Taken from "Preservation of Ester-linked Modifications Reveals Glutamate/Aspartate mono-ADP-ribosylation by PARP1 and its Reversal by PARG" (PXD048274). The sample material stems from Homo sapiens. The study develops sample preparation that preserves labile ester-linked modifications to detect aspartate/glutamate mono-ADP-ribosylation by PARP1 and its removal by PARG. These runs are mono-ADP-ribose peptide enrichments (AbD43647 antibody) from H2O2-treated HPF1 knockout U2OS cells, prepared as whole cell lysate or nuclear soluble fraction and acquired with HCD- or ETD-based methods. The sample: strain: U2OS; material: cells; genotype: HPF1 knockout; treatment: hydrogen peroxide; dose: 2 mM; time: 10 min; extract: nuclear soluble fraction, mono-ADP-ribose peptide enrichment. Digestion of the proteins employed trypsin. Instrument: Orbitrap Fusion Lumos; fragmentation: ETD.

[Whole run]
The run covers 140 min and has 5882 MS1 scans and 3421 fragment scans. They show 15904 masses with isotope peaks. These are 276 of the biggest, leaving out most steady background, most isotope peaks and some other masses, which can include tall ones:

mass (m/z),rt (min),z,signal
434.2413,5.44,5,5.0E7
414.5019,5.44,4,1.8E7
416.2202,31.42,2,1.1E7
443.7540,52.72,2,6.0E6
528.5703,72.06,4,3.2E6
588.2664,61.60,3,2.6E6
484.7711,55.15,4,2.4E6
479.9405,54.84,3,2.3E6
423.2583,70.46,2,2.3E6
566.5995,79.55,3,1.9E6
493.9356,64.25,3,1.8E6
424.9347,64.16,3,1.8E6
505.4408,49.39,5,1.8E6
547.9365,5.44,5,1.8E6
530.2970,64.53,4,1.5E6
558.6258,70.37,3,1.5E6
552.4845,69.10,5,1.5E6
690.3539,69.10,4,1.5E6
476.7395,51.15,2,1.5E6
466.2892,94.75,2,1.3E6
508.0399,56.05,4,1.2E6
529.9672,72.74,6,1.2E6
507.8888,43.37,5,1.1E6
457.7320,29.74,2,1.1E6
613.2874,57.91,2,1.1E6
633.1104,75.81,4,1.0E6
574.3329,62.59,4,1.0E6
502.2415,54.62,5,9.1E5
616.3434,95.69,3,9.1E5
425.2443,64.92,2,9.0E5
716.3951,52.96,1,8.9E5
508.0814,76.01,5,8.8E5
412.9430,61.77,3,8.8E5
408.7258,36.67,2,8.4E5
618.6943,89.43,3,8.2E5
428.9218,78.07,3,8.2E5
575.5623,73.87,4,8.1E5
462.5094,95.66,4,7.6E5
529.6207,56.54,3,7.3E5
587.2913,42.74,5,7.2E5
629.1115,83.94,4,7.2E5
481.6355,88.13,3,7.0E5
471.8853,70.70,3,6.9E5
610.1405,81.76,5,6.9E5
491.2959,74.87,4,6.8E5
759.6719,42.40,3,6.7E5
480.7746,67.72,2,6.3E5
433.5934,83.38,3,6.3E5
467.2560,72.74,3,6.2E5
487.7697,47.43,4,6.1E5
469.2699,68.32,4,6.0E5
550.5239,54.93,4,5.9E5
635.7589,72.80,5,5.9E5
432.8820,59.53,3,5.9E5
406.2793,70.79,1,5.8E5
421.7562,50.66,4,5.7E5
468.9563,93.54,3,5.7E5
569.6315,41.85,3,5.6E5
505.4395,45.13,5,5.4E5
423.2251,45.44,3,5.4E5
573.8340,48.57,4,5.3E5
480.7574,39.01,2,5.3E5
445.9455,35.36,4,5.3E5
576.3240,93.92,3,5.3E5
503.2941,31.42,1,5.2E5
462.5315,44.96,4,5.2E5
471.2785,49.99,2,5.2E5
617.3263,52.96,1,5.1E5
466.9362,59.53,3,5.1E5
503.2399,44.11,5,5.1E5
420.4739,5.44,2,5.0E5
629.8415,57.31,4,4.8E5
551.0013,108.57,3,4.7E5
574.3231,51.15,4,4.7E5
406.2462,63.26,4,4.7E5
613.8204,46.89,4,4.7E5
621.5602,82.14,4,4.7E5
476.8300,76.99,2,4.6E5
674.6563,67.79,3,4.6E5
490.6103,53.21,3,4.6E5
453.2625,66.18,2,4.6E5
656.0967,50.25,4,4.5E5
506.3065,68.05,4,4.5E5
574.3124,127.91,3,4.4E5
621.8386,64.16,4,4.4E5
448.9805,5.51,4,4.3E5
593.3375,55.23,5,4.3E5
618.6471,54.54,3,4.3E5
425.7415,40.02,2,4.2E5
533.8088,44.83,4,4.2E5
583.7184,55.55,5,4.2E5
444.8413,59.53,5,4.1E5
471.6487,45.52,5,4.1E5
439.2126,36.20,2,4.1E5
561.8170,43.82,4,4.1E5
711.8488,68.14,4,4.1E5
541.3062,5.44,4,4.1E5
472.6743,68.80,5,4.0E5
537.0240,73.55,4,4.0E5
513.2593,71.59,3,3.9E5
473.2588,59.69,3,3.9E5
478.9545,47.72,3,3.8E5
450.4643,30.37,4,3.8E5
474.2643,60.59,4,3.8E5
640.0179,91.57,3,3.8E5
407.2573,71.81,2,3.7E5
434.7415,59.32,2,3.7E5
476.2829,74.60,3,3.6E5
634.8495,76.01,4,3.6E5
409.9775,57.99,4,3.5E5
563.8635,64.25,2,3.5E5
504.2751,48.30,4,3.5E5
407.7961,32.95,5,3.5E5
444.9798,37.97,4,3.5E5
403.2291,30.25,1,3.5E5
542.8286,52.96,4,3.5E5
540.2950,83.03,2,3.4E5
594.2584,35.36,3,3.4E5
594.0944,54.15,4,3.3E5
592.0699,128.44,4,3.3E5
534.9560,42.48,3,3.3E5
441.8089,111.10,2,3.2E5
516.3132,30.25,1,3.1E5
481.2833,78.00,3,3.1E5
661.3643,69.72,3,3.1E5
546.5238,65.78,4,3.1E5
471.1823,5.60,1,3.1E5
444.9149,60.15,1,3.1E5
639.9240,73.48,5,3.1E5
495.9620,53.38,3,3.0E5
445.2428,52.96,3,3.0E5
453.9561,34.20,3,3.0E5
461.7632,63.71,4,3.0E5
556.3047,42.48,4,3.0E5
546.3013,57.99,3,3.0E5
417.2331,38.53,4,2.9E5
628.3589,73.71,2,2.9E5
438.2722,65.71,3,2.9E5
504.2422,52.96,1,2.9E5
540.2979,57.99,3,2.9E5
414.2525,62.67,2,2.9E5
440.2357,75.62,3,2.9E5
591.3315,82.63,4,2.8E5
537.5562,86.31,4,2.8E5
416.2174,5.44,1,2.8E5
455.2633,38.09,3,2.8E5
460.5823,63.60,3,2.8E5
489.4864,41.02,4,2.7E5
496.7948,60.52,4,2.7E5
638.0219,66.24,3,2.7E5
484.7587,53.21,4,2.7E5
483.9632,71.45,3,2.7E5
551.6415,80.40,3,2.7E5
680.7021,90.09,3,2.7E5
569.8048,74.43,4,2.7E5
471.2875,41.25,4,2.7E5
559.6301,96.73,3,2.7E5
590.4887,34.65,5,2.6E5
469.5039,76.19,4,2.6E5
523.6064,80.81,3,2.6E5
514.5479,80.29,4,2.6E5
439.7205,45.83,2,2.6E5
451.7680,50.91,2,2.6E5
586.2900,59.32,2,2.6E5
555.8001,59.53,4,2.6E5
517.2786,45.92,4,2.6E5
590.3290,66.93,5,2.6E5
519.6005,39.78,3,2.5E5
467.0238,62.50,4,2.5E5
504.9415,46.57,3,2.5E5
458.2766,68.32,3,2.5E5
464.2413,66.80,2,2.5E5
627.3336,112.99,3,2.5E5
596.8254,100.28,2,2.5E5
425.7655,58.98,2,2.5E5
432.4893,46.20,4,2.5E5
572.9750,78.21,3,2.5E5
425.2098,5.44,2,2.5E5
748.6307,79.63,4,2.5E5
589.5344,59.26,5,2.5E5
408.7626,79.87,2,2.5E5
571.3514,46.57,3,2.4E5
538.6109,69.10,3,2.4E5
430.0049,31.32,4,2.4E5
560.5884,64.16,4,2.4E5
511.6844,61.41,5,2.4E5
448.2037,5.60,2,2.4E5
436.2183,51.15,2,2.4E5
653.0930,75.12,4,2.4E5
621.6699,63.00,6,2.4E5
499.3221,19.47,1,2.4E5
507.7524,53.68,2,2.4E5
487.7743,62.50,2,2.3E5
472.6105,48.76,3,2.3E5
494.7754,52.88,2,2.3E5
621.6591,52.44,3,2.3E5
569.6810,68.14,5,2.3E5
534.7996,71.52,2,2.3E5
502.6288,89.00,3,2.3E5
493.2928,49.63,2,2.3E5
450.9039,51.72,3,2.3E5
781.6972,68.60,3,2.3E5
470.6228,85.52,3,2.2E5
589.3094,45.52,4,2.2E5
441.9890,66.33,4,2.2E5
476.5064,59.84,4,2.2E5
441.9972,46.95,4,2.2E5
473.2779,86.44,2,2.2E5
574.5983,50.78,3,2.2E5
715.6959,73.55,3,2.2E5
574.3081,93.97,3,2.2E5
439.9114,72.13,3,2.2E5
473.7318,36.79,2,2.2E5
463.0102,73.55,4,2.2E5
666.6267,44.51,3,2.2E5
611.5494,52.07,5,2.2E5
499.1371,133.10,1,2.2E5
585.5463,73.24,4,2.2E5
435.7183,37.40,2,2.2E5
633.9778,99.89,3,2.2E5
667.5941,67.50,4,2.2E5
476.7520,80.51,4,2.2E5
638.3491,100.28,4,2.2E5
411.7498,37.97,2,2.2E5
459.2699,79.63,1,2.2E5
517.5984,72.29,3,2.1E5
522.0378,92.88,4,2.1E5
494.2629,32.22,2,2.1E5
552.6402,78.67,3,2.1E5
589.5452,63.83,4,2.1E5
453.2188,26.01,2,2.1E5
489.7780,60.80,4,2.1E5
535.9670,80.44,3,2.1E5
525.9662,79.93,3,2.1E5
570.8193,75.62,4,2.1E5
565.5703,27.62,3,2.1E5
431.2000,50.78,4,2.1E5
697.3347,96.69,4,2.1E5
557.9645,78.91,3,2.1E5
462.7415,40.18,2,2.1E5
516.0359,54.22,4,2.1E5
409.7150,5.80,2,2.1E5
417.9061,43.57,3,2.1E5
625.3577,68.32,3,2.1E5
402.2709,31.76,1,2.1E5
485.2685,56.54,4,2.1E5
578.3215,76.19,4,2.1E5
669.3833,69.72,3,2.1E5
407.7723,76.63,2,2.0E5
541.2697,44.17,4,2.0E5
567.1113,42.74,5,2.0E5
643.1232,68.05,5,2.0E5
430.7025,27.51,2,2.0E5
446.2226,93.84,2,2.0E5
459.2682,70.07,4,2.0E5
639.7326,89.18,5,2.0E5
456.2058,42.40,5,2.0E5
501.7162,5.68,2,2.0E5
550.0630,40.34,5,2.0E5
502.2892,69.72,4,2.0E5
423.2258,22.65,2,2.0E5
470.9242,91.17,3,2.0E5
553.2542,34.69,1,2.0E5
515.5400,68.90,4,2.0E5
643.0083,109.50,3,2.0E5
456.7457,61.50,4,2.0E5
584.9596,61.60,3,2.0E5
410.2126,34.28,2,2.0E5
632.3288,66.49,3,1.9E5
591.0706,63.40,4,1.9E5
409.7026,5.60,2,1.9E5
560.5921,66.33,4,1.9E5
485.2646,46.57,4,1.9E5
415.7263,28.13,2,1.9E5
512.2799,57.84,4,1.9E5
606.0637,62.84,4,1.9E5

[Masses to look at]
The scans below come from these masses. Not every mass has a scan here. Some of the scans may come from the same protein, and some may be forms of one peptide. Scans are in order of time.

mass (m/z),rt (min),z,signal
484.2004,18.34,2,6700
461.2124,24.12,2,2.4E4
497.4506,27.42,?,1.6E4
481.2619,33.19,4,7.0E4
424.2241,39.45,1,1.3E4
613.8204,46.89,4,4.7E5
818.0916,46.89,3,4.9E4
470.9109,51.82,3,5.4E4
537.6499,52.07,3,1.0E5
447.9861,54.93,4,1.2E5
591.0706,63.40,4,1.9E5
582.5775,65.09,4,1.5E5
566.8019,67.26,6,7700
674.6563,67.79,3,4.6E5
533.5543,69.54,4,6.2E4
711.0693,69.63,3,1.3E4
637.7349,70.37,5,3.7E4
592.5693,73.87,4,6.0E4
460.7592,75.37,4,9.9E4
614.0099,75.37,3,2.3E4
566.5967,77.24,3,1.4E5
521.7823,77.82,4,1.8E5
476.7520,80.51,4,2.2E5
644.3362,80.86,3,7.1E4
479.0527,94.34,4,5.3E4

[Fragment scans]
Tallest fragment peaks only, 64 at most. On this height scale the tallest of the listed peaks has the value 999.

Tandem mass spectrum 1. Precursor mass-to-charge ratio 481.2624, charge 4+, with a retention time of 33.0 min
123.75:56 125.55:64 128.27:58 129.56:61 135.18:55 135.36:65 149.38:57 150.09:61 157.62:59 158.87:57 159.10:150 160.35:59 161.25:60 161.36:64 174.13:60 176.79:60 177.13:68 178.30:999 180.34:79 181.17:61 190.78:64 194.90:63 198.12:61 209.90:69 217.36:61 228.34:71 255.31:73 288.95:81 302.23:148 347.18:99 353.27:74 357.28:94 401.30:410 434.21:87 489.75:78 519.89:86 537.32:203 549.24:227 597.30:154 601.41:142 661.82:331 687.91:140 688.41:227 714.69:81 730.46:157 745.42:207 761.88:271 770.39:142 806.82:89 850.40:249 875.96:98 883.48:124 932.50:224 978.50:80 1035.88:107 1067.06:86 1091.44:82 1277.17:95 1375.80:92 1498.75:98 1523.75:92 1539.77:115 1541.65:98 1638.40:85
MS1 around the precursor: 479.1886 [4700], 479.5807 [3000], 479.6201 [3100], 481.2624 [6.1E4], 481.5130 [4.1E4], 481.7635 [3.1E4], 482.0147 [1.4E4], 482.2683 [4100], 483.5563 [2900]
Labelled peaks:
159.10  z1
347.18  z3
434.21  z4
549.24  z5
850.40  z8
978.50  z9
489.75  z9(2+)
597.30  z11(2+)
661.82  z12(2+)
761.88  z14(2+)
174.13  c1
302.23  c2
401.30  c3
601.41  c5
730.46  c6
537.32  c9(2+)
687.91  c12(2+)
745.42  c13(2+)
1523.75  z14+H
688.41  c12(2+) iso1
Interpretation: RKVTVENTKTISDSTSR
Match probability: 99%
Protein: Zinc finger CCCH domain-containing protein 13 (ZC3H13, Q5T200)

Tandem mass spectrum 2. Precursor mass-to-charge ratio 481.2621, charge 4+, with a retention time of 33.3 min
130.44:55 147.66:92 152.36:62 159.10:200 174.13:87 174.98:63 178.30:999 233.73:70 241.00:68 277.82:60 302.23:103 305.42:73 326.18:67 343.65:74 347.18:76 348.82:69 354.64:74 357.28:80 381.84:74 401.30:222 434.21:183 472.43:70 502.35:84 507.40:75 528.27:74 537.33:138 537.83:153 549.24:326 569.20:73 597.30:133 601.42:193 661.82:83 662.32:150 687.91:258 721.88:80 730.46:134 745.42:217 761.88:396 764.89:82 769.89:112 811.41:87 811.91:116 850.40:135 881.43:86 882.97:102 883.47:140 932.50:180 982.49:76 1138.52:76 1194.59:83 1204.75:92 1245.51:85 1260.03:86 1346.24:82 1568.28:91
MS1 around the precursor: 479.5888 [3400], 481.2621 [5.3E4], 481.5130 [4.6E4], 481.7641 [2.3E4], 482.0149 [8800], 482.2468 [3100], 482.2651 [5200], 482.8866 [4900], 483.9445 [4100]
Same precursor as scan 1 and at about the same time. The peaks in common include that scan's z1, z3, z4, z5, z8, z11(2+), z12(2+) and z14(2+).
Labelled peaks:
159.10  z1
347.18  z3
434.21  z4
549.24  z5
850.40  z8
597.30  z11(2+)
661.82  z12(2+)
761.88  z14(2+)
811.41  z15(2+)
174.13  c1
302.23  c2
401.30  c3
502.35  c4
601.42  c5
730.46  c6
537.33  c9(2+)
687.91  c12(2+)
745.42  c13(2+)
882.97  c16(2+)
1194.59  z11+H
537.83  c9(2+) iso1
811.91  z15(2+) iso1
883.47  c16(2+) iso1
Interpretation: RKVTVENTKTISDSTSR
Match probability: 99%
Protein: Zinc finger CCCH domain-containing protein 13 (ZC3H13, Q5T200)

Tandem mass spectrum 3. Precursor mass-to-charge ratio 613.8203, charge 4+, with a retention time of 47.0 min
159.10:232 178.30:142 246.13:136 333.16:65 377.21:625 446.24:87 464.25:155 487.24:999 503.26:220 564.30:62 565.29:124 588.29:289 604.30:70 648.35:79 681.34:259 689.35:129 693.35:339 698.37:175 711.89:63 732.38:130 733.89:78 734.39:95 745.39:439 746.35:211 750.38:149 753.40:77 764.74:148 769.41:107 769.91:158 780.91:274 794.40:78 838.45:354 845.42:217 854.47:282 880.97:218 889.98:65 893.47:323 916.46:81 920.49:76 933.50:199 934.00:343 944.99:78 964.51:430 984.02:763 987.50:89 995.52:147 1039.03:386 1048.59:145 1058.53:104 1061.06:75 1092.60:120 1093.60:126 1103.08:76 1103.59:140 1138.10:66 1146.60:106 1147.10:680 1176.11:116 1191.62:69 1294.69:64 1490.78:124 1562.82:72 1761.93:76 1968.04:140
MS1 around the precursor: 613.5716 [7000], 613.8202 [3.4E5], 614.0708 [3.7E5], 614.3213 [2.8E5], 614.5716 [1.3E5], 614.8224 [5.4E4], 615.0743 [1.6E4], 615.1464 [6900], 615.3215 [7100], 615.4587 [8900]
Labelled peaks:
446.24  y4
503.26  y5
604.30  y6
159.10  z1
246.13  z2
333.16  z3
487.24  z5
588.29  z6
746.35  z8
845.42  z9
916.46  z10
987.50  z11
1058.53  z12
681.34  z15(2+)
745.39  z16(2+)
780.91  z17(2+)
880.97  z19(2+)
944.99  z20(2+)
995.52  z21(2+)
1039.03  z22(2+)
1103.08  z23(2+)
1146.60  z24(2+)
764.74  z24(3+)
377.21  c4
464.25  c5
565.29  c6
693.35  c7
794.40  c8
893.47  c9
964.51  c10
1092.60  c11
1294.69  c13
698.37  c14(2+)
733.89  c15(2+)
769.41  c16(2+)
854.47  c18(2+)
889.98  c19(2+)
933.50  c20(2+)
984.02  c21(2+)
1061.06  c23(2+)
1490.78  z16+H
1761.93  z19+H
734.39  c15(2+) iso1
769.91  c16(2+) iso1
934.00  c20(2+) iso1
1093.60  c11 iso1
1103.59  z23(2+) iso1
Interpretation: SGSKSTQTVAKTTTAAAVASTGPSSR
Match probability: 99%
Protein: Microtubule-associated protein 4 (MAP4, P27816)

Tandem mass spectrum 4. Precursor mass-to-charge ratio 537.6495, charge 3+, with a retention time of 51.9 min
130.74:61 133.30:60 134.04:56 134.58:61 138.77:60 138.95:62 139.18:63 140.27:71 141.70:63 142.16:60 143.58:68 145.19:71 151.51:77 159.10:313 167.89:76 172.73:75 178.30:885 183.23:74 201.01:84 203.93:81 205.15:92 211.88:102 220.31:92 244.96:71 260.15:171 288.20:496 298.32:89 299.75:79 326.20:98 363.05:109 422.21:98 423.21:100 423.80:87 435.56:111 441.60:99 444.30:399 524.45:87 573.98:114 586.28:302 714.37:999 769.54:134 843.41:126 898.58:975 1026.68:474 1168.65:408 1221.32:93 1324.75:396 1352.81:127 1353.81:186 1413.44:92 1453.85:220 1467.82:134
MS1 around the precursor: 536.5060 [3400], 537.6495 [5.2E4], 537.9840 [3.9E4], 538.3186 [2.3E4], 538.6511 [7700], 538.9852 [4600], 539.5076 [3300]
Labelled peaks:
159.10  z1
260.15  z2
423.21  z3
586.28  z4
714.37  z5
843.41  z6
422.21  z6(2+)
1168.65  z9
1324.75  z10
288.20  c3
444.30  c4
769.54  c7
898.58  c8
1026.68  c9
1352.81  c11
1453.85  c12
1467.82  z12+H
1353.81  c11 iso1
Interpretation: KAARVIIEKYYTR
Match probability: 99%
Protein: Small ribosomal subunit protein eS17 (RPS17, P08708)

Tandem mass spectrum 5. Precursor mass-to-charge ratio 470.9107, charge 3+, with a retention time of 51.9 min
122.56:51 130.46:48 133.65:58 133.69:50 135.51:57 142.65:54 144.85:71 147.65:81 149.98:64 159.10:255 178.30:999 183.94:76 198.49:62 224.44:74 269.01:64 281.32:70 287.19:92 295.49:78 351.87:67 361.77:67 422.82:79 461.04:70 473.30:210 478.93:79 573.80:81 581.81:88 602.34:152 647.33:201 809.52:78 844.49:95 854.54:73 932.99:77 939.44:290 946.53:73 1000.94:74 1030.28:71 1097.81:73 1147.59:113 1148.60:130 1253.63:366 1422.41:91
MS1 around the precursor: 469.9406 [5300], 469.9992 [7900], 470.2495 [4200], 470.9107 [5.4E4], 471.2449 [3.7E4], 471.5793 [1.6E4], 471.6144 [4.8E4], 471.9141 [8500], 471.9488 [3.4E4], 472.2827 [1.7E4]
Labelled peaks:
946.53  y8
159.10  z1
287.19  z2
473.30  z4
602.34  z5
573.80  z10(2+)
647.33  z11(2+)
939.44  c8
1253.63  c11
844.49  z7+H
1147.59  z10+H
1148.60  z10+H iso1
Interpretation: TFESSQIESVKR
Match probability: 99%
Protein: Zinc finger CCCH domain-containing protein 13 (ZC3H13, Q5T200)

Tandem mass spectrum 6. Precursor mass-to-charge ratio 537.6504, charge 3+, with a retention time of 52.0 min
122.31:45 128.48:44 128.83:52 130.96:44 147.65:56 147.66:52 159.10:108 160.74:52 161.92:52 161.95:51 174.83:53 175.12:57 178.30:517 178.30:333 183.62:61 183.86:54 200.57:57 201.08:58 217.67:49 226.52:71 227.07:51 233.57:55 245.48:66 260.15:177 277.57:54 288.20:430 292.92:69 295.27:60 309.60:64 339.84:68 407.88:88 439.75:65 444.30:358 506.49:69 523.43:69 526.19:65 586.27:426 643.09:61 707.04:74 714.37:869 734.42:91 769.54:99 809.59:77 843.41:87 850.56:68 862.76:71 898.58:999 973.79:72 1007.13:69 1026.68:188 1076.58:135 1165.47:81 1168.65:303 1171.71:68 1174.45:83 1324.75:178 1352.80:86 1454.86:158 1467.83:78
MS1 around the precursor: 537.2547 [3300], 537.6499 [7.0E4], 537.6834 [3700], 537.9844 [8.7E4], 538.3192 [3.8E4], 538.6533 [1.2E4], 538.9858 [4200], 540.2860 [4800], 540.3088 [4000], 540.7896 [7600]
The same precursor as scan 4 and at about the same time. Shared peaks include scan 4's c11, z1, z2, z4, z5, z6, z9 and z10.
Labelled peaks:
175.12  y1
159.10  z1
260.15  z2
586.27  z4
714.37  z5
843.41  z6
1168.65  z9
1324.75  z10
288.20  c3
444.30  c4
769.54  c7
898.58  c8
1026.68  c9
1352.80  c11
1467.83  z12+H
Interpretation: KAARVIIEKYYTR
Match probability: 99%
Protein: Small ribosomal subunit protein eS17 (RPS17, P08708)

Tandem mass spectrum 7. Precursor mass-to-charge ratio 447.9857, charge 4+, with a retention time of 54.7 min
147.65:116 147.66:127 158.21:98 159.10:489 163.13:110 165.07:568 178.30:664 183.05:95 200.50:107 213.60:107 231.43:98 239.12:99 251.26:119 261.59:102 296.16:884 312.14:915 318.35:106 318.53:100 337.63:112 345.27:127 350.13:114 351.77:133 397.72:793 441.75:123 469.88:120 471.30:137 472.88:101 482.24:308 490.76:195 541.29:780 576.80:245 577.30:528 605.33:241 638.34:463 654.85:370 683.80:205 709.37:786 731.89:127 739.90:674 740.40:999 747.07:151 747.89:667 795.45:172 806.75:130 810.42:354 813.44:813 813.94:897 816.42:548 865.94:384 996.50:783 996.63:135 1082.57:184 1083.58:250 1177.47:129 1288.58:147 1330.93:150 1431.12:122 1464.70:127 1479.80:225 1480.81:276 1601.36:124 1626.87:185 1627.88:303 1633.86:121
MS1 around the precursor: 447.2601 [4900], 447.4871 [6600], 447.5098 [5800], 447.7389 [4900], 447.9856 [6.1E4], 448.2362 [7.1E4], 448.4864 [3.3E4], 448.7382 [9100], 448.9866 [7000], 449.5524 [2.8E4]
Labelled peaks:
159.10  z1
296.16  z2
482.24  z3
638.34  z4
397.72  z5(2+)
490.76  z6(2+)
541.29  z7(2+)
605.33  z8(2+)
739.90  z11(2+)
813.44  z12(2+)
165.07  c1
312.14  c2
709.37  c6
810.42  c7
996.50  c8
576.80  c9(2+)
654.85  c10(2+)
747.89  c11(2+)
816.42  c12(2+)
795.45  z5+H
1082.57  z7+H
1479.80  z11+H
1626.87  z12+H
740.40  z11(2+) iso1
813.94  z12(2+) iso1
1480.81  z11+H iso1
1627.88  z12+H iso1
Interpretation: M[+15.9949]FAPTKTWRRWHR
Match probability: 99%
Protein: Large ribosomal subunit protein uL4 (RPL4, P36578)

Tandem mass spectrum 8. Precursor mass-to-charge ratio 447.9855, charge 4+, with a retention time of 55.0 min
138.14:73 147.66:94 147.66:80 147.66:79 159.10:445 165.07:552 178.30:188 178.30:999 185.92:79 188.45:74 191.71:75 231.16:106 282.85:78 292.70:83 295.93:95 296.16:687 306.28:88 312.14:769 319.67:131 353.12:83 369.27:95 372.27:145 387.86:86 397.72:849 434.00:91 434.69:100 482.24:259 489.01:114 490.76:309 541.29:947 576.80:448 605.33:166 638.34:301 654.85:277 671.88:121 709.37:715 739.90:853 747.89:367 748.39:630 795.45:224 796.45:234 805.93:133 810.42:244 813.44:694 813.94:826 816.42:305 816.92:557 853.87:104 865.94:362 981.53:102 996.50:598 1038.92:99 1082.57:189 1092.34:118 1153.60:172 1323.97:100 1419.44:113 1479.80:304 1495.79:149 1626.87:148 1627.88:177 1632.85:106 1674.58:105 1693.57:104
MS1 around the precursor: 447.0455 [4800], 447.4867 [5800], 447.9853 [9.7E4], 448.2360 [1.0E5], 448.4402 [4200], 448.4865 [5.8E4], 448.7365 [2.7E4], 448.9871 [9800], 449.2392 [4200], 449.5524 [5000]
Same precursor as scan 7 and at about the same time. Shared peaks include that scan's z3, z4, z5(2+), z6(2+), z7(2+), z8(2+), z11(2+) and z12(2+).
Labelled peaks:
159.10  z1
296.16  z2
482.24  z3
638.34  z4
319.67  z4(2+)
397.72  z5(2+)
490.76  z6(2+)
541.29  z7(2+)
605.33  z8(2+)
739.90  z11(2+)
813.44  z12(2+)
165.07  c1
312.14  c2
709.37  c6
810.42  c7
996.50  c8
576.80  c9(2+)
654.85  c10(2+)
747.89  c11(2+)
816.42  c12(2+)
795.45  z5+H
981.53  z6+H
1082.57  z7+H
1479.80  z11+H
1626.87  z12+H
748.39  c11(2+) iso1
813.94  z12(2+) iso1
816.92  c12(2+) iso1
1627.88  z12+H iso1
Interpretation: M[+15.9949]FAPTKTWRRWHR
Match probability: 99%
Protein: Large ribosomal subunit protein uL4 (RPL4, P36578)

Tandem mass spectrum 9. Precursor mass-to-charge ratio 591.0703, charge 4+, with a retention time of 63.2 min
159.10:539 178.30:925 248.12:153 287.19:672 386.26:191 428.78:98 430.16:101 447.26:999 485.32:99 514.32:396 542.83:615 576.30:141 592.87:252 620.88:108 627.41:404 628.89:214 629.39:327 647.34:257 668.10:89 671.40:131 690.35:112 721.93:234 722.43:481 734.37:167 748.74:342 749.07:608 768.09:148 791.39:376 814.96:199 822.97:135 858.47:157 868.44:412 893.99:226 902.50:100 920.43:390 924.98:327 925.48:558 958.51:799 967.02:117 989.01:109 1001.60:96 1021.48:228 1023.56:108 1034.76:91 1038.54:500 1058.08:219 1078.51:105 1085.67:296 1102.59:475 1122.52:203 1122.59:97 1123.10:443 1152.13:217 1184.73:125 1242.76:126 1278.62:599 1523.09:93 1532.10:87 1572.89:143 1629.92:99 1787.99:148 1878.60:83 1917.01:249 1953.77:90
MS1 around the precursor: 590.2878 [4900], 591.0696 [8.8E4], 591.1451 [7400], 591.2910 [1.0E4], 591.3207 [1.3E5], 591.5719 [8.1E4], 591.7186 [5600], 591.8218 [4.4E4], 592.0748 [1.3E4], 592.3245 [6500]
Labelled peaks:
159.10  z1
287.19  z2
386.26  z3
514.32  z4
627.41  z5
428.78  z7(2+)
485.32  z8(2+)
542.83  z9(2+)
620.88  z11(2+)
671.40  z12(2+)
721.93  z13(2+)
814.96  z15(2+)
858.47  z16(2+)
893.99  z17(2+)
958.51  z18(2+)
1058.08  z20(2+)
1122.59  z21(2+)
748.74  z21(3+)
248.12  c2
447.26  c4
576.30  c5
647.34  c6
734.37  c7
791.39  c8
920.43  c9
1021.48  c10
1122.52  c11
1278.62  c13
868.44  c17(2+)
924.98  c18(2+)
989.01  c19(2+)
1038.54  c20(2+)
1102.59  c21(2+)
1085.67  z9+H
1184.73  z10+H
1572.89  z14+H
1629.92  z15+H
1787.99  z17+H
749.07  z21(3+) iso1
925.48  c18(2+) iso1
Interpretation: TEAKEASGETTGVDITKIQVKR
Match probability: 99%
Protein: Zinc finger CCCH domain-containing protein 11A (ZC3H11A, O75152)

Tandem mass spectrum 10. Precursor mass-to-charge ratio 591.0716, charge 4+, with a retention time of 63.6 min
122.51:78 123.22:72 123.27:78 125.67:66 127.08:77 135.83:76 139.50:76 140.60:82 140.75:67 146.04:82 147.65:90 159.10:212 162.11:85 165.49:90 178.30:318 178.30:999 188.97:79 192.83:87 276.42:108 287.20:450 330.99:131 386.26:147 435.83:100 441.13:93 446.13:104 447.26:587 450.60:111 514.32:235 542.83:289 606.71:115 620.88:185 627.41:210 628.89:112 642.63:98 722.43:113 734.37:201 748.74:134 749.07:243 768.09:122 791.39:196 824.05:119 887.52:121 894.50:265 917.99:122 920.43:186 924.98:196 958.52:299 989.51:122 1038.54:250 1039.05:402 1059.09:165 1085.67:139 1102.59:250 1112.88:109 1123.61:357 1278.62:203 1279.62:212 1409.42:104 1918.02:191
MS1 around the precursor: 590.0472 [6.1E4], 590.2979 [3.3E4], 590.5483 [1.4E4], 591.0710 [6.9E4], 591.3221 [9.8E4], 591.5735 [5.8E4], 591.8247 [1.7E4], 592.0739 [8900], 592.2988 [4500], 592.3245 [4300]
Same precursor as scan 9 and at about the same time. The peaks in common include that scan's z2, z3, z4, z5, z9(2+), z11(2+), z18(2+) and z21(3+).
Labelled peaks:
159.10  z1
287.20  z2
386.26  z3
514.32  z4
627.41  z5
542.83  z9(2+)
620.88  z11(2+)
958.52  z18(2+)
748.74  z21(3+)
447.26  c4
734.37  c7
791.39  c8
920.43  c9
1278.62  c13
924.98  c18(2+)
1038.54  c20(2+)
1102.59  c21(2+)
1085.67  z9+H
749.07  z21(3+) iso1
1039.05  c20(2+) iso1
1279.62  c13 iso1
Interpretation: TEAKEASGETTGVDITKIQVKR
Match probability: 99%
Protein: Zinc finger CCCH domain-containing protein 11A (ZC3H11A, O75152)

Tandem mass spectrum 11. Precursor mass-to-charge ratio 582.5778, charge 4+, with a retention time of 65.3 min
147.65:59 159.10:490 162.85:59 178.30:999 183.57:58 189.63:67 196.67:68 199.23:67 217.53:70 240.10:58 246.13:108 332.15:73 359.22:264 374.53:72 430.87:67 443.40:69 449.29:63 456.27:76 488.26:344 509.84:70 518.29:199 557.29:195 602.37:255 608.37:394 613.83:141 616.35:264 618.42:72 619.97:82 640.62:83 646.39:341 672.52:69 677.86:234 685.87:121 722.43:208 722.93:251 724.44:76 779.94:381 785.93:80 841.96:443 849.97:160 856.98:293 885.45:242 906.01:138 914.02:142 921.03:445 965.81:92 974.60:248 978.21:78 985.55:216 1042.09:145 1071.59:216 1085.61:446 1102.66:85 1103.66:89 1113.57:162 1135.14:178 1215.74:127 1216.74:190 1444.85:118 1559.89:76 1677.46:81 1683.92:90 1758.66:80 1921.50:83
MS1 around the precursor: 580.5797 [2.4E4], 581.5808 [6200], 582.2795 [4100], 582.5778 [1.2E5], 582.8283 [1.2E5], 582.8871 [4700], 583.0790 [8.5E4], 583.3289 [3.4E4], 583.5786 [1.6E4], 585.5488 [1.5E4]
Labelled peaks:
159.10  z1
246.13  z2
359.22  z3
488.26  z4
616.35  z5
885.45  z8
1113.57  z10
557.29  z10(2+)
613.83  z11(2+)
677.86  z12(2+)
841.96  z15(2+)
906.01  z16(2+)
518.29  c5
646.39  c6
974.60  c9
1102.66  c10
1215.74  c11
608.37  c11(2+)
722.43  c13(2+)
779.94  c14(2+)
856.98  c16(2+)
921.03  c17(2+)
985.55  c18(2+)
1042.09  c19(2+)
1085.61  c20(2+)
1683.92  z15+H
722.93  c13(2+) iso1
1103.66  c10 iso1
1216.74  c11 iso1
Interpretation: VAQTTKKVTQLDLDGPKELSR
Match probability: 99%
Protein: 28 kDa heat- and acid-stable phosphoprotein (PDAP1, Q13442)

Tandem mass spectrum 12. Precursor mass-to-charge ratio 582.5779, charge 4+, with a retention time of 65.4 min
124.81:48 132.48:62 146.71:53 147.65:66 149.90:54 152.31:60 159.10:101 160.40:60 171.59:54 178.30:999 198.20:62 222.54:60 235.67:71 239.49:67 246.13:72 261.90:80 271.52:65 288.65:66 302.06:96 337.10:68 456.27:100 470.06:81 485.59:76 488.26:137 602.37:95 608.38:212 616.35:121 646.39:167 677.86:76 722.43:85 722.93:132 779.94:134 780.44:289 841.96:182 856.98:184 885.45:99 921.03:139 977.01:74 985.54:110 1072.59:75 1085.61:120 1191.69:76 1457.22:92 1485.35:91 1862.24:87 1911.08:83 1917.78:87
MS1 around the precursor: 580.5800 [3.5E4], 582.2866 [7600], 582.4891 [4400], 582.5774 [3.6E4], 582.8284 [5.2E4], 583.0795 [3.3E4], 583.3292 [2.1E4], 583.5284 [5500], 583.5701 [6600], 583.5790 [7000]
The same precursor as scan 11 and at about the same time. The peaks in common include that scan's c20(2+), z1, z2, z4, z5, z8, z12(2+) and z15(2+).
Labelled peaks:
159.10  z1
246.13  z2
488.26  z4
616.35  z5
885.45  z8
677.86  z12(2+)
841.96  z15(2+)
646.39  c6
608.38  c11(2+)
722.43  c13(2+)
779.94  c14(2+)
856.98  c16(2+)
921.03  c17(2+)
985.54  c18(2+)
1085.61  c20(2+)
722.93  c13(2+) iso1
Interpretation: VAQTTKKVTQLDLDGPKELSR
Match probability: 99%
Protein: 28 kDa heat- and acid-stable phosphoprotein (PDAP1, Q13442)

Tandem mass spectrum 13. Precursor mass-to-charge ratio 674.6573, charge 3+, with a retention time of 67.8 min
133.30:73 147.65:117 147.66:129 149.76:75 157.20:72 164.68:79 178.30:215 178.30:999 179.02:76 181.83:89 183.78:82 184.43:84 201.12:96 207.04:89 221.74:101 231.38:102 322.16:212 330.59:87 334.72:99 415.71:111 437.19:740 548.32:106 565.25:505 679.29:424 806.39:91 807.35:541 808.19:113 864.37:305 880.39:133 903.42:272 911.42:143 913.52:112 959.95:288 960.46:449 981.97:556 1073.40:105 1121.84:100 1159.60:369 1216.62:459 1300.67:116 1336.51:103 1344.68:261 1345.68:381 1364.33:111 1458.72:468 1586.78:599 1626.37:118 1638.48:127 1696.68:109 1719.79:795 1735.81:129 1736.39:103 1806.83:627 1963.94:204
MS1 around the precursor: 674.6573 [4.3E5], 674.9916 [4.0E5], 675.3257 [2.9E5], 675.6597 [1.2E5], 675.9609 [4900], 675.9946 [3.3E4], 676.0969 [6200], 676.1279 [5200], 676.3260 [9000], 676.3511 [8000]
Labelled peaks:
880.39  y7
322.16  z2
437.19  z3
565.25  z4
679.29  z5
807.35  z6
864.37  z7
903.42  z15(2+)
959.95  z16(2+)
1159.60  c10
1216.62  c11
1344.68  c12
1458.72  c13
1586.78  c14
1719.79  z14+H
1806.83  z15+H
960.46  z16(2+) iso1
1345.68  c12 iso1
Interpretation: SISLYYTGEKGQNQDYR
Match probability: 99%
Protein: Nucleolin (NCL, P19338)

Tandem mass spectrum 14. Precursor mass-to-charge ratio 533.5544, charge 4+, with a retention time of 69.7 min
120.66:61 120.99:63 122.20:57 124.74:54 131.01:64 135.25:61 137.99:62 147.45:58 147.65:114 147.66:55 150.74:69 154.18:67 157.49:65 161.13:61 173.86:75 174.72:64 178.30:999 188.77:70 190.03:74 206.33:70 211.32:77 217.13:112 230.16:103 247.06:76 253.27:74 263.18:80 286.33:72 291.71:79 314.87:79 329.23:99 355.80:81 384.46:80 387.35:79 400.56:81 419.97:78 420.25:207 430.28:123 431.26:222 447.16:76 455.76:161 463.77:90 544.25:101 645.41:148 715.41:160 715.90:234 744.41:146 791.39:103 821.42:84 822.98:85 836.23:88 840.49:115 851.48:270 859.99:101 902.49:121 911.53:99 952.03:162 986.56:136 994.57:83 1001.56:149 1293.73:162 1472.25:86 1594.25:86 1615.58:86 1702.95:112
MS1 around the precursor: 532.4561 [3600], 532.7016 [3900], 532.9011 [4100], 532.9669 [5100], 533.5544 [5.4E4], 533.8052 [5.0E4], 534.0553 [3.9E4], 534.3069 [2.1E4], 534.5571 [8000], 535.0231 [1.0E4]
Labelled peaks:
230.16  z2
329.23  z3
430.28  z4
645.41  z6
420.25  z8(2+)
455.76  z9(2+)
851.48  z17(2+)
217.13  c2
431.26  c4
715.41  c7
986.56  c10
1293.73  c13
715.90  c14(2+)
744.41  c15(2+)
902.49  c18(2+)
952.03  c19(2+)
1001.56  c20(2+)
840.49  z8+H
911.53  z9+H
1702.95  z17+H
Interpretation: QATINIGTIGHVAHGKSTVVK
Match probability: 99%
Protein: Eukaryotic translation initiation factor 2 subunit 3B (EIF2S3B, Q2VIR3) (or a close relative)

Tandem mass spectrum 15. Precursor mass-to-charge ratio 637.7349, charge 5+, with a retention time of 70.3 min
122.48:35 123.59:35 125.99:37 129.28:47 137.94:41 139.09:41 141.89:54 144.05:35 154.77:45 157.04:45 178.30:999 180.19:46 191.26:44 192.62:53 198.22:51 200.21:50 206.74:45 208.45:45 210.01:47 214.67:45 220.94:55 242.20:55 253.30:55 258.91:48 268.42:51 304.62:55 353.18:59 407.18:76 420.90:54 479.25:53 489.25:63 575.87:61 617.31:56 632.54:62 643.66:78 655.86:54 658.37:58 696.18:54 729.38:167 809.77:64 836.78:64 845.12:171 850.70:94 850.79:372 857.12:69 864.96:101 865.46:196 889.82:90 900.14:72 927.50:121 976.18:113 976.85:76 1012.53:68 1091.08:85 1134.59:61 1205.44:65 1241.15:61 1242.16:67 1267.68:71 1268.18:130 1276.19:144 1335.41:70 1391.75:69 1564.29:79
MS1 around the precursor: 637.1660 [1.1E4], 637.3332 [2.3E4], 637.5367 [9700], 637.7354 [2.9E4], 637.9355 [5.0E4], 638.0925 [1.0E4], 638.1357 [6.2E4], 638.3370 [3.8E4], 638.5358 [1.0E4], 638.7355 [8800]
Labelled peaks: no assignments
Interpretation: none found

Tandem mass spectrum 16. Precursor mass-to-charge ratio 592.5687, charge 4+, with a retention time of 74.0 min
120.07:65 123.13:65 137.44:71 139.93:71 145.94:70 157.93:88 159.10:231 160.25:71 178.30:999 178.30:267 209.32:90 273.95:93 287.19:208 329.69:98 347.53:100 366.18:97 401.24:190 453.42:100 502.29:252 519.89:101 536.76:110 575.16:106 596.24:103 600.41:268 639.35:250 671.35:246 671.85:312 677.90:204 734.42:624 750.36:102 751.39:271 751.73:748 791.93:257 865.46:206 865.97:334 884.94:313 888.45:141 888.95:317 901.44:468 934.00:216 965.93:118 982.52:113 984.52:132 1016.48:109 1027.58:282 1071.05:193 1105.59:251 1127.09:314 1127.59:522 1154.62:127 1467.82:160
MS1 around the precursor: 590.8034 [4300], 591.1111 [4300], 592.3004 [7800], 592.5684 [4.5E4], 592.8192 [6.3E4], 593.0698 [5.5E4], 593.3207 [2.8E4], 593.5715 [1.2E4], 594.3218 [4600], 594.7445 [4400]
Labelled peaks:
159.10  z1
287.19  z2
401.24  z3
502.29  z4
639.35  z5
901.44  z7
536.76  z9(2+)
671.35  z11(2+)
884.94  z14(2+)
751.39  z18(3+)
600.41  c5
1027.58  c8
1467.82  c12
734.42  c12(2+)
791.93  c13(2+)
865.46  c14(2+)
934.00  c15(2+)
984.52  c16(2+)
1105.59  c18(2+)
671.85  z11(2+) iso1
865.97  c14(2+) iso1
Interpretation: VIIEKYYTRLGNDFHTNKR
Match probability: 99%
Protein: Small ribosomal subunit protein eS17 (RPS17, P08708)

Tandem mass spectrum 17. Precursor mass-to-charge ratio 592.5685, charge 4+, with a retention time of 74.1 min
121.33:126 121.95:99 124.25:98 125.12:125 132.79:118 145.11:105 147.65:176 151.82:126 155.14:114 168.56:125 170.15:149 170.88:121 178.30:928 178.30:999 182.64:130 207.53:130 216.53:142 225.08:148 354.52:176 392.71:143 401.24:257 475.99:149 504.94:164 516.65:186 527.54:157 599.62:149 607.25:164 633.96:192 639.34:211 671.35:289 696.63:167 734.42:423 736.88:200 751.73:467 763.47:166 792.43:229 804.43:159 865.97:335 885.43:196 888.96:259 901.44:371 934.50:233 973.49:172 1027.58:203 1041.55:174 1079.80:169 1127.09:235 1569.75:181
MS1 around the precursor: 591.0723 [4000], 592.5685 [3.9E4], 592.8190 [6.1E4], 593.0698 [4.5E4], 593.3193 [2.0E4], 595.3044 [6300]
Same precursor as scan 16 and at about the same time. Shared peaks include scan 16's c8, c12(2+), z3, z5, z7 and z11(2+).
Labelled peaks:
401.24  z3
639.34  z5
901.44  z7
671.35  z11(2+)
763.47  c6
1027.58  c8
734.42  c12(2+)
1041.55  c17(2+)
Interpretation: VIIEKYYTRLGNDFHTNKR
Match probability: 90%
Protein: Small ribosomal subunit protein eS17 (RPS17, P08708)

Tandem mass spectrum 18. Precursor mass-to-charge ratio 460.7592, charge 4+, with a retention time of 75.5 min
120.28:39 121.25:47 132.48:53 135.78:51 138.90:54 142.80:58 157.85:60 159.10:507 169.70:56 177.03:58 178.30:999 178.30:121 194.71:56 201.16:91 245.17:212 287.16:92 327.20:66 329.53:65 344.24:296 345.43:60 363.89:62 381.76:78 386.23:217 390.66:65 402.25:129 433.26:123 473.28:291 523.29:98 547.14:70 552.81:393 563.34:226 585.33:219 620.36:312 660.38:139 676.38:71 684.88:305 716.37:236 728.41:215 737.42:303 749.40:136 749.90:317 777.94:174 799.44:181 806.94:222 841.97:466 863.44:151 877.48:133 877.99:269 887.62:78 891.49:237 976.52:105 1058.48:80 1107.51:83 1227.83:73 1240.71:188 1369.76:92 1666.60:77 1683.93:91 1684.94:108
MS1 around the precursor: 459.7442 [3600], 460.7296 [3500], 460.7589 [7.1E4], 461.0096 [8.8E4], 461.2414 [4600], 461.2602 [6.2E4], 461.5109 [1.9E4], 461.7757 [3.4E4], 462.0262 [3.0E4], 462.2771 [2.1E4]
Labelled peaks:
402.25  y3
159.10  z1
287.16  z2
386.23  z3
523.29  z4
737.42  z6
433.26  z7(2+)
563.34  z9(2+)
620.36  z10(2+)
684.88  z11(2+)
749.40  z12(2+)
245.17  c2
344.24  c3
473.28  c4
716.37  c6
863.44  c7
976.52  c8
552.81  c9(2+)
728.41  c12(2+)
777.94  c13(2+)
841.97  c14(2+)
1240.71  z10+H
1369.76  z11+H
Interpretation: ARVEENFLKLTHVQR
Match probability: 99%
Protein: PAT complex subunit CCDC47 (CCDC47, Q96A33)

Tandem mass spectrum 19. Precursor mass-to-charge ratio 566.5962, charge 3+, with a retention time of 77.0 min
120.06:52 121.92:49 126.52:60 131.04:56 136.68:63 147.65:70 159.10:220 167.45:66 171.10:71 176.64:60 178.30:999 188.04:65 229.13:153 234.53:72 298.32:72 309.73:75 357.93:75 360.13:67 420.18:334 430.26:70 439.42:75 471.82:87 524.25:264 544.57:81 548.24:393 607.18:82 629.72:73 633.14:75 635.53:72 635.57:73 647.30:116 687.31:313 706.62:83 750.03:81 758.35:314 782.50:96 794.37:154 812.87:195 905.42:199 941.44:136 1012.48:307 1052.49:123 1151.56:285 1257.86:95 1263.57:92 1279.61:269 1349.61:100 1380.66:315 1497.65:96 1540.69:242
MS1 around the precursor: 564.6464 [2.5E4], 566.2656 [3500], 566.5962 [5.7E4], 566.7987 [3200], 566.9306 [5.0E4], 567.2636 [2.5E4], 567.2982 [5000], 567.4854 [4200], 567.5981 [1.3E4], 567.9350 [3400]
Labelled peaks:
159.10  z1
420.18  z3
548.24  z4
647.30  z5
794.37  z6
941.44  z7
1012.48  z8
1349.61  z11
812.87  z13(2+)
524.25  c5
687.31  c6
758.35  c7
905.42  c8
1052.49  c9
1151.56  c10
1279.61  c11
1380.66  c12
1540.69  c13
1497.65  z12+H
Interpretation: GKM[+15.9949]SSYAFFVQTC[+57.0215]R
Match probability: 99%
Protein: High mobility group protein B1 (HMGB1, P09429) (or a close relative)

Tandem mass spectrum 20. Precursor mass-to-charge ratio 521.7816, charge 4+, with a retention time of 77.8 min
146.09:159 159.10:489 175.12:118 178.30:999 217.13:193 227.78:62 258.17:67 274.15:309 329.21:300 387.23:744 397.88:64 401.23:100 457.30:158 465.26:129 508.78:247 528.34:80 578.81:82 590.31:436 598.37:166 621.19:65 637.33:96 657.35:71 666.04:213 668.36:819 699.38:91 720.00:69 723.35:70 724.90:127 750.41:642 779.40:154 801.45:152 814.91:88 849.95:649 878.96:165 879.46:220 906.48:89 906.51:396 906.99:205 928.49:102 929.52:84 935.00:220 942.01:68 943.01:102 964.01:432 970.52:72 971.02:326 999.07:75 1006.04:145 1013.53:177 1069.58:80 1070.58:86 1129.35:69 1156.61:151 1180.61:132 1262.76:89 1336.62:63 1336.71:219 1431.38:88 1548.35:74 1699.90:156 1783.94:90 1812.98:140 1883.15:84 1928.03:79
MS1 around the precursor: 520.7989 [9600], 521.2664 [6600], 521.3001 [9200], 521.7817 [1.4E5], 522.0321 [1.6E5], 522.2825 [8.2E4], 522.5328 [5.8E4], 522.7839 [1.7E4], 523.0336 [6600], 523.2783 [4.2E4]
Labelled peaks:
175.12  y1
159.10  z1
258.17  z2
329.21  z3
457.30  z4
528.34  z5
801.45  z7
401.23  z7(2+)
929.52  z8
465.26  z8(2+)
508.78  z9(2+)
590.31  z10(2+)
668.36  z11(2+)
724.90  z12(2+)
849.95  z14(2+)
906.48  z15(2+)
935.00  z16(2+)
970.52  z17(2+)
146.09  c1
217.13  c2
274.15  c3
387.23  c4
637.33  c6
750.41  c7
906.51  c8
1069.58  c9
1156.61  c10
578.81  c10(2+)
699.38  c12(2+)
779.40  c13(2+)
814.91  c14(2+)
878.96  c15(2+)
964.01  c17(2+)
1180.61  z10+H
1336.71  z11+H
1699.90  z14+H
1812.98  z15+H
879.46  c15(2+) iso1
1070.58  c9 iso1
Interpretation: QAGLSYIRYSQIC[+57.0215]AKAVR
Match probability: 99%
Protein: ATP synthase F(1) complex subunit epsilon, mitochondrial (ATP5F1E, P56381)

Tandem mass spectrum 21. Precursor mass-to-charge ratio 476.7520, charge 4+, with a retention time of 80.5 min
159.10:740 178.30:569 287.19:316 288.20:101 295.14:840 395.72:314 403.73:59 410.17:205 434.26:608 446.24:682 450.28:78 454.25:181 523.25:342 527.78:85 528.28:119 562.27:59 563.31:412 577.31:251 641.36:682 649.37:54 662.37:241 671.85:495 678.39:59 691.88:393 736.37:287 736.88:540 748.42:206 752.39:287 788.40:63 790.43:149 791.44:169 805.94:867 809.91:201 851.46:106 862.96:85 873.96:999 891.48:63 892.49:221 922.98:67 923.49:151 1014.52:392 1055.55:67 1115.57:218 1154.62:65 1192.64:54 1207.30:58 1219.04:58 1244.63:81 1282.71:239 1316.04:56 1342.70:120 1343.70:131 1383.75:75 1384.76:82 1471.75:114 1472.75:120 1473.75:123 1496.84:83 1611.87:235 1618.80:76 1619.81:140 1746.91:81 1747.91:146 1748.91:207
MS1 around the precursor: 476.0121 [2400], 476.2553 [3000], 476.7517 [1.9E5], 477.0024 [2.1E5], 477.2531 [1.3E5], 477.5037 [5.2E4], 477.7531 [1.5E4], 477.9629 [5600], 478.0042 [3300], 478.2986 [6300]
Labelled peaks:
450.28  y3
678.39  y5
159.10  z1
287.19  z2
434.26  z3
563.31  z4
662.37  z5
790.43  z6
395.72  z6(2+)
891.48  z7
446.24  z7(2+)
527.78  z8(2+)
577.31  z9(2+)
641.36  z10(2+)
691.88  z11(2+)
748.42  z12(2+)
805.94  z13(2+)
862.96  z14(2+)
295.14  c2
410.17  c3
523.25  c4
752.39  c6
851.46  c7
1014.52  c8
1115.57  c9
1342.70  c11
671.85  c11(2+)
1471.75  c12
736.37  c12(2+)
1618.80  c13
809.91  c13(2+)
1746.91  c14
873.96  c14(2+)
288.20  z2+H
791.44  z6+H
892.49  z7+H
1055.55  z8+H
1154.62  z9+H
1282.71  z10+H
1383.75  z11+H
1496.84  z12+H
1611.87  z13+H
1343.70  c11 iso1
1384.76  z11+H iso1
1472.75  c12 iso1
1473.75  c12 iso2
1619.81  c13 iso1
1747.91  c14 iso1
1748.91  c14 iso2
Interpretation: YNDITKVYTQVEFKR
Match probability: 99%
Protein: Large ribosomal subunit protein mL40 (MRPL40, Q9NQ50)

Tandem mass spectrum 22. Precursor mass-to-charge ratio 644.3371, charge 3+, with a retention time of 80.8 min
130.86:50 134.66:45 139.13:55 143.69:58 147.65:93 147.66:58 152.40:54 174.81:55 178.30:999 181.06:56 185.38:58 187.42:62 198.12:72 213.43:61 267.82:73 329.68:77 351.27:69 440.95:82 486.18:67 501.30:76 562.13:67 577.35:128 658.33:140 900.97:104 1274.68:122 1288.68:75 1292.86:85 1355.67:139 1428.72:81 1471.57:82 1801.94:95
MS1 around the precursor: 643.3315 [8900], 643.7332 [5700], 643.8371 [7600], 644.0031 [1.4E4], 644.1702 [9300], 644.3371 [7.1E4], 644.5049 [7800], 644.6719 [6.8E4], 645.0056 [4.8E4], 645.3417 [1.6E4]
Labelled peaks:
658.33  z5
1355.67  z11
900.97  z15(2+)
577.35  c5
1274.68  c11
1801.94  z15+H
Interpretation: NAFVKALQQEQEIEQR
Match probability: 60%
Protein: Transcriptional repressor p66-beta (GATAD2B, Q8WXI9), if the peptide is right

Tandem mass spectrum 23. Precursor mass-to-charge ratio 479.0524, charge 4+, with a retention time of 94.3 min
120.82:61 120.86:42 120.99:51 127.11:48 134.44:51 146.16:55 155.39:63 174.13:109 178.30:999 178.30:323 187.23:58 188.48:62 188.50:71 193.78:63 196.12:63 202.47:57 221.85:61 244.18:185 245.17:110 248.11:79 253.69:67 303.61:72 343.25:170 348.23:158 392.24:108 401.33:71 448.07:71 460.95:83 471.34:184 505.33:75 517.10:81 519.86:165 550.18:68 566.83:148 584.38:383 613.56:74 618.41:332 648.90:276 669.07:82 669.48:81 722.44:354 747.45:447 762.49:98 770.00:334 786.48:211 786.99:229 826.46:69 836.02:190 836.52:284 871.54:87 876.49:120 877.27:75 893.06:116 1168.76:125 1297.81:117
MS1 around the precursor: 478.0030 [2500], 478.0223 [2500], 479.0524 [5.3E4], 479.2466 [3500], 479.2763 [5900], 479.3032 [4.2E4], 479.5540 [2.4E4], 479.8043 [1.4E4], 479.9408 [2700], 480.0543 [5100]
Labelled peaks:
244.18  z2
343.25  z3
471.34  z4
669.48  z6
519.86  z9(2+)
584.38  z10(2+)
648.90  z11(2+)
174.13  c1
245.17  c2
392.24  c3
505.33  c4
618.41  c5
747.45  c6
876.49  c7
566.83  c9(2+)
722.44  c12(2+)
786.48  c13(2+)
836.02  c14(2+)
1168.76  z10+H
1297.81  z11+H
786.99  c13(2+) iso1
836.52  c14(2+) iso1
Interpretation: RAFLIEEQKIVVKVLK
Match probability: 99%
Protein: Large ribosomal subunit protein eL34 (RPL34, P49207)

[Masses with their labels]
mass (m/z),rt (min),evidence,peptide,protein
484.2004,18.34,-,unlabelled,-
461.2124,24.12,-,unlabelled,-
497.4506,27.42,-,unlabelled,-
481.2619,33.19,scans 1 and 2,RKVTVENTKTISDSTSR,ZC3H13
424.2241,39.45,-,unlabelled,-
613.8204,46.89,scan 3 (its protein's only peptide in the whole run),SGSKSTQTVAKTTTAAAVASTGPSSR,MAP4 (rests on one peptide)
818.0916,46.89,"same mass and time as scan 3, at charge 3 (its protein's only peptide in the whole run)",SGSKSTQTVAKTTTAAAVASTGPSSR,MAP4 (rests on one peptide)
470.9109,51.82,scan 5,TFESSQIESVKR,ZC3H13
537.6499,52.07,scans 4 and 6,KAARVIIEKYYTR,RPS17
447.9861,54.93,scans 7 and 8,M[+15.9949]FAPTKTWRRWHR,RPL4
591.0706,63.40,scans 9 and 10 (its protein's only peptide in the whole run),TEAKEASGETTGVDITKIQVKR,ZC3H11A (rests on one peptide)
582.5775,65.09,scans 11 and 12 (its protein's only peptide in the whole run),VAQTTKKVTQLDLDGPKELSR,PDAP1 (rests on one peptide)
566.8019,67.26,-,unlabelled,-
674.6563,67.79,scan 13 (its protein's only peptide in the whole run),SISLYYTGEKGQNQDYR,NCL (rests on one peptide)
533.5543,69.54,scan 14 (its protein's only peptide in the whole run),QATINIGTIGHVAHGKSTVVK,EIF2S3B (or a close relative) (rests on one peptide)
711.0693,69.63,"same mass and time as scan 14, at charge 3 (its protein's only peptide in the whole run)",QATINIGTIGHVAHGKSTVVK,EIF2S3B (or a close relative) (rests on one peptide)
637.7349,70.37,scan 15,unlabelled,-
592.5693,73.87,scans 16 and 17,VIIEKYYTRLGNDFHTNKR,RPS17
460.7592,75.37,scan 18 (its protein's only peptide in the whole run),ARVEENFLKLTHVQR,CCDC47 (rests on one peptide)
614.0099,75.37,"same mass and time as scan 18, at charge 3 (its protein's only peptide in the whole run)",ARVEENFLKLTHVQR,CCDC47 (rests on one peptide)
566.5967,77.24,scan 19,GKM[+15.9949]SSYAFFVQTC[+57.0215]R,HMGB1 (or a close relative)
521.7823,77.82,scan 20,QAGLSYIRYSQIC[+57.0215]AKAVR,ATP5F1E
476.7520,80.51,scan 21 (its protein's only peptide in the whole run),YNDITKVYTQVEFKR,MRPL40 (rests on one peptide)
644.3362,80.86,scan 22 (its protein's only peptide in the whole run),NAFVKALQQEQEIEQR (uncertain),"GATAD2B, if the peptide is right (rests on one peptide)"
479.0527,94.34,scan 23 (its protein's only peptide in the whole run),RAFLIEEQKIVVKVLK,RPL34 (rests on one peptide)

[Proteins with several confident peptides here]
- Scans 1, 2 and 5: 2 peptides of Zinc finger CCCH domain-containing protein 13 (ZC3H13, Q5T200). These scans cover residues 6-22 and 1378-1389 of its 1668 residues.
- Scans 4, 6, 16 and 17: 2 peptides of Small ribosomal subunit protein eS17 (RPS17, P08708). These scans cover residues 11-33 of its 135 residues.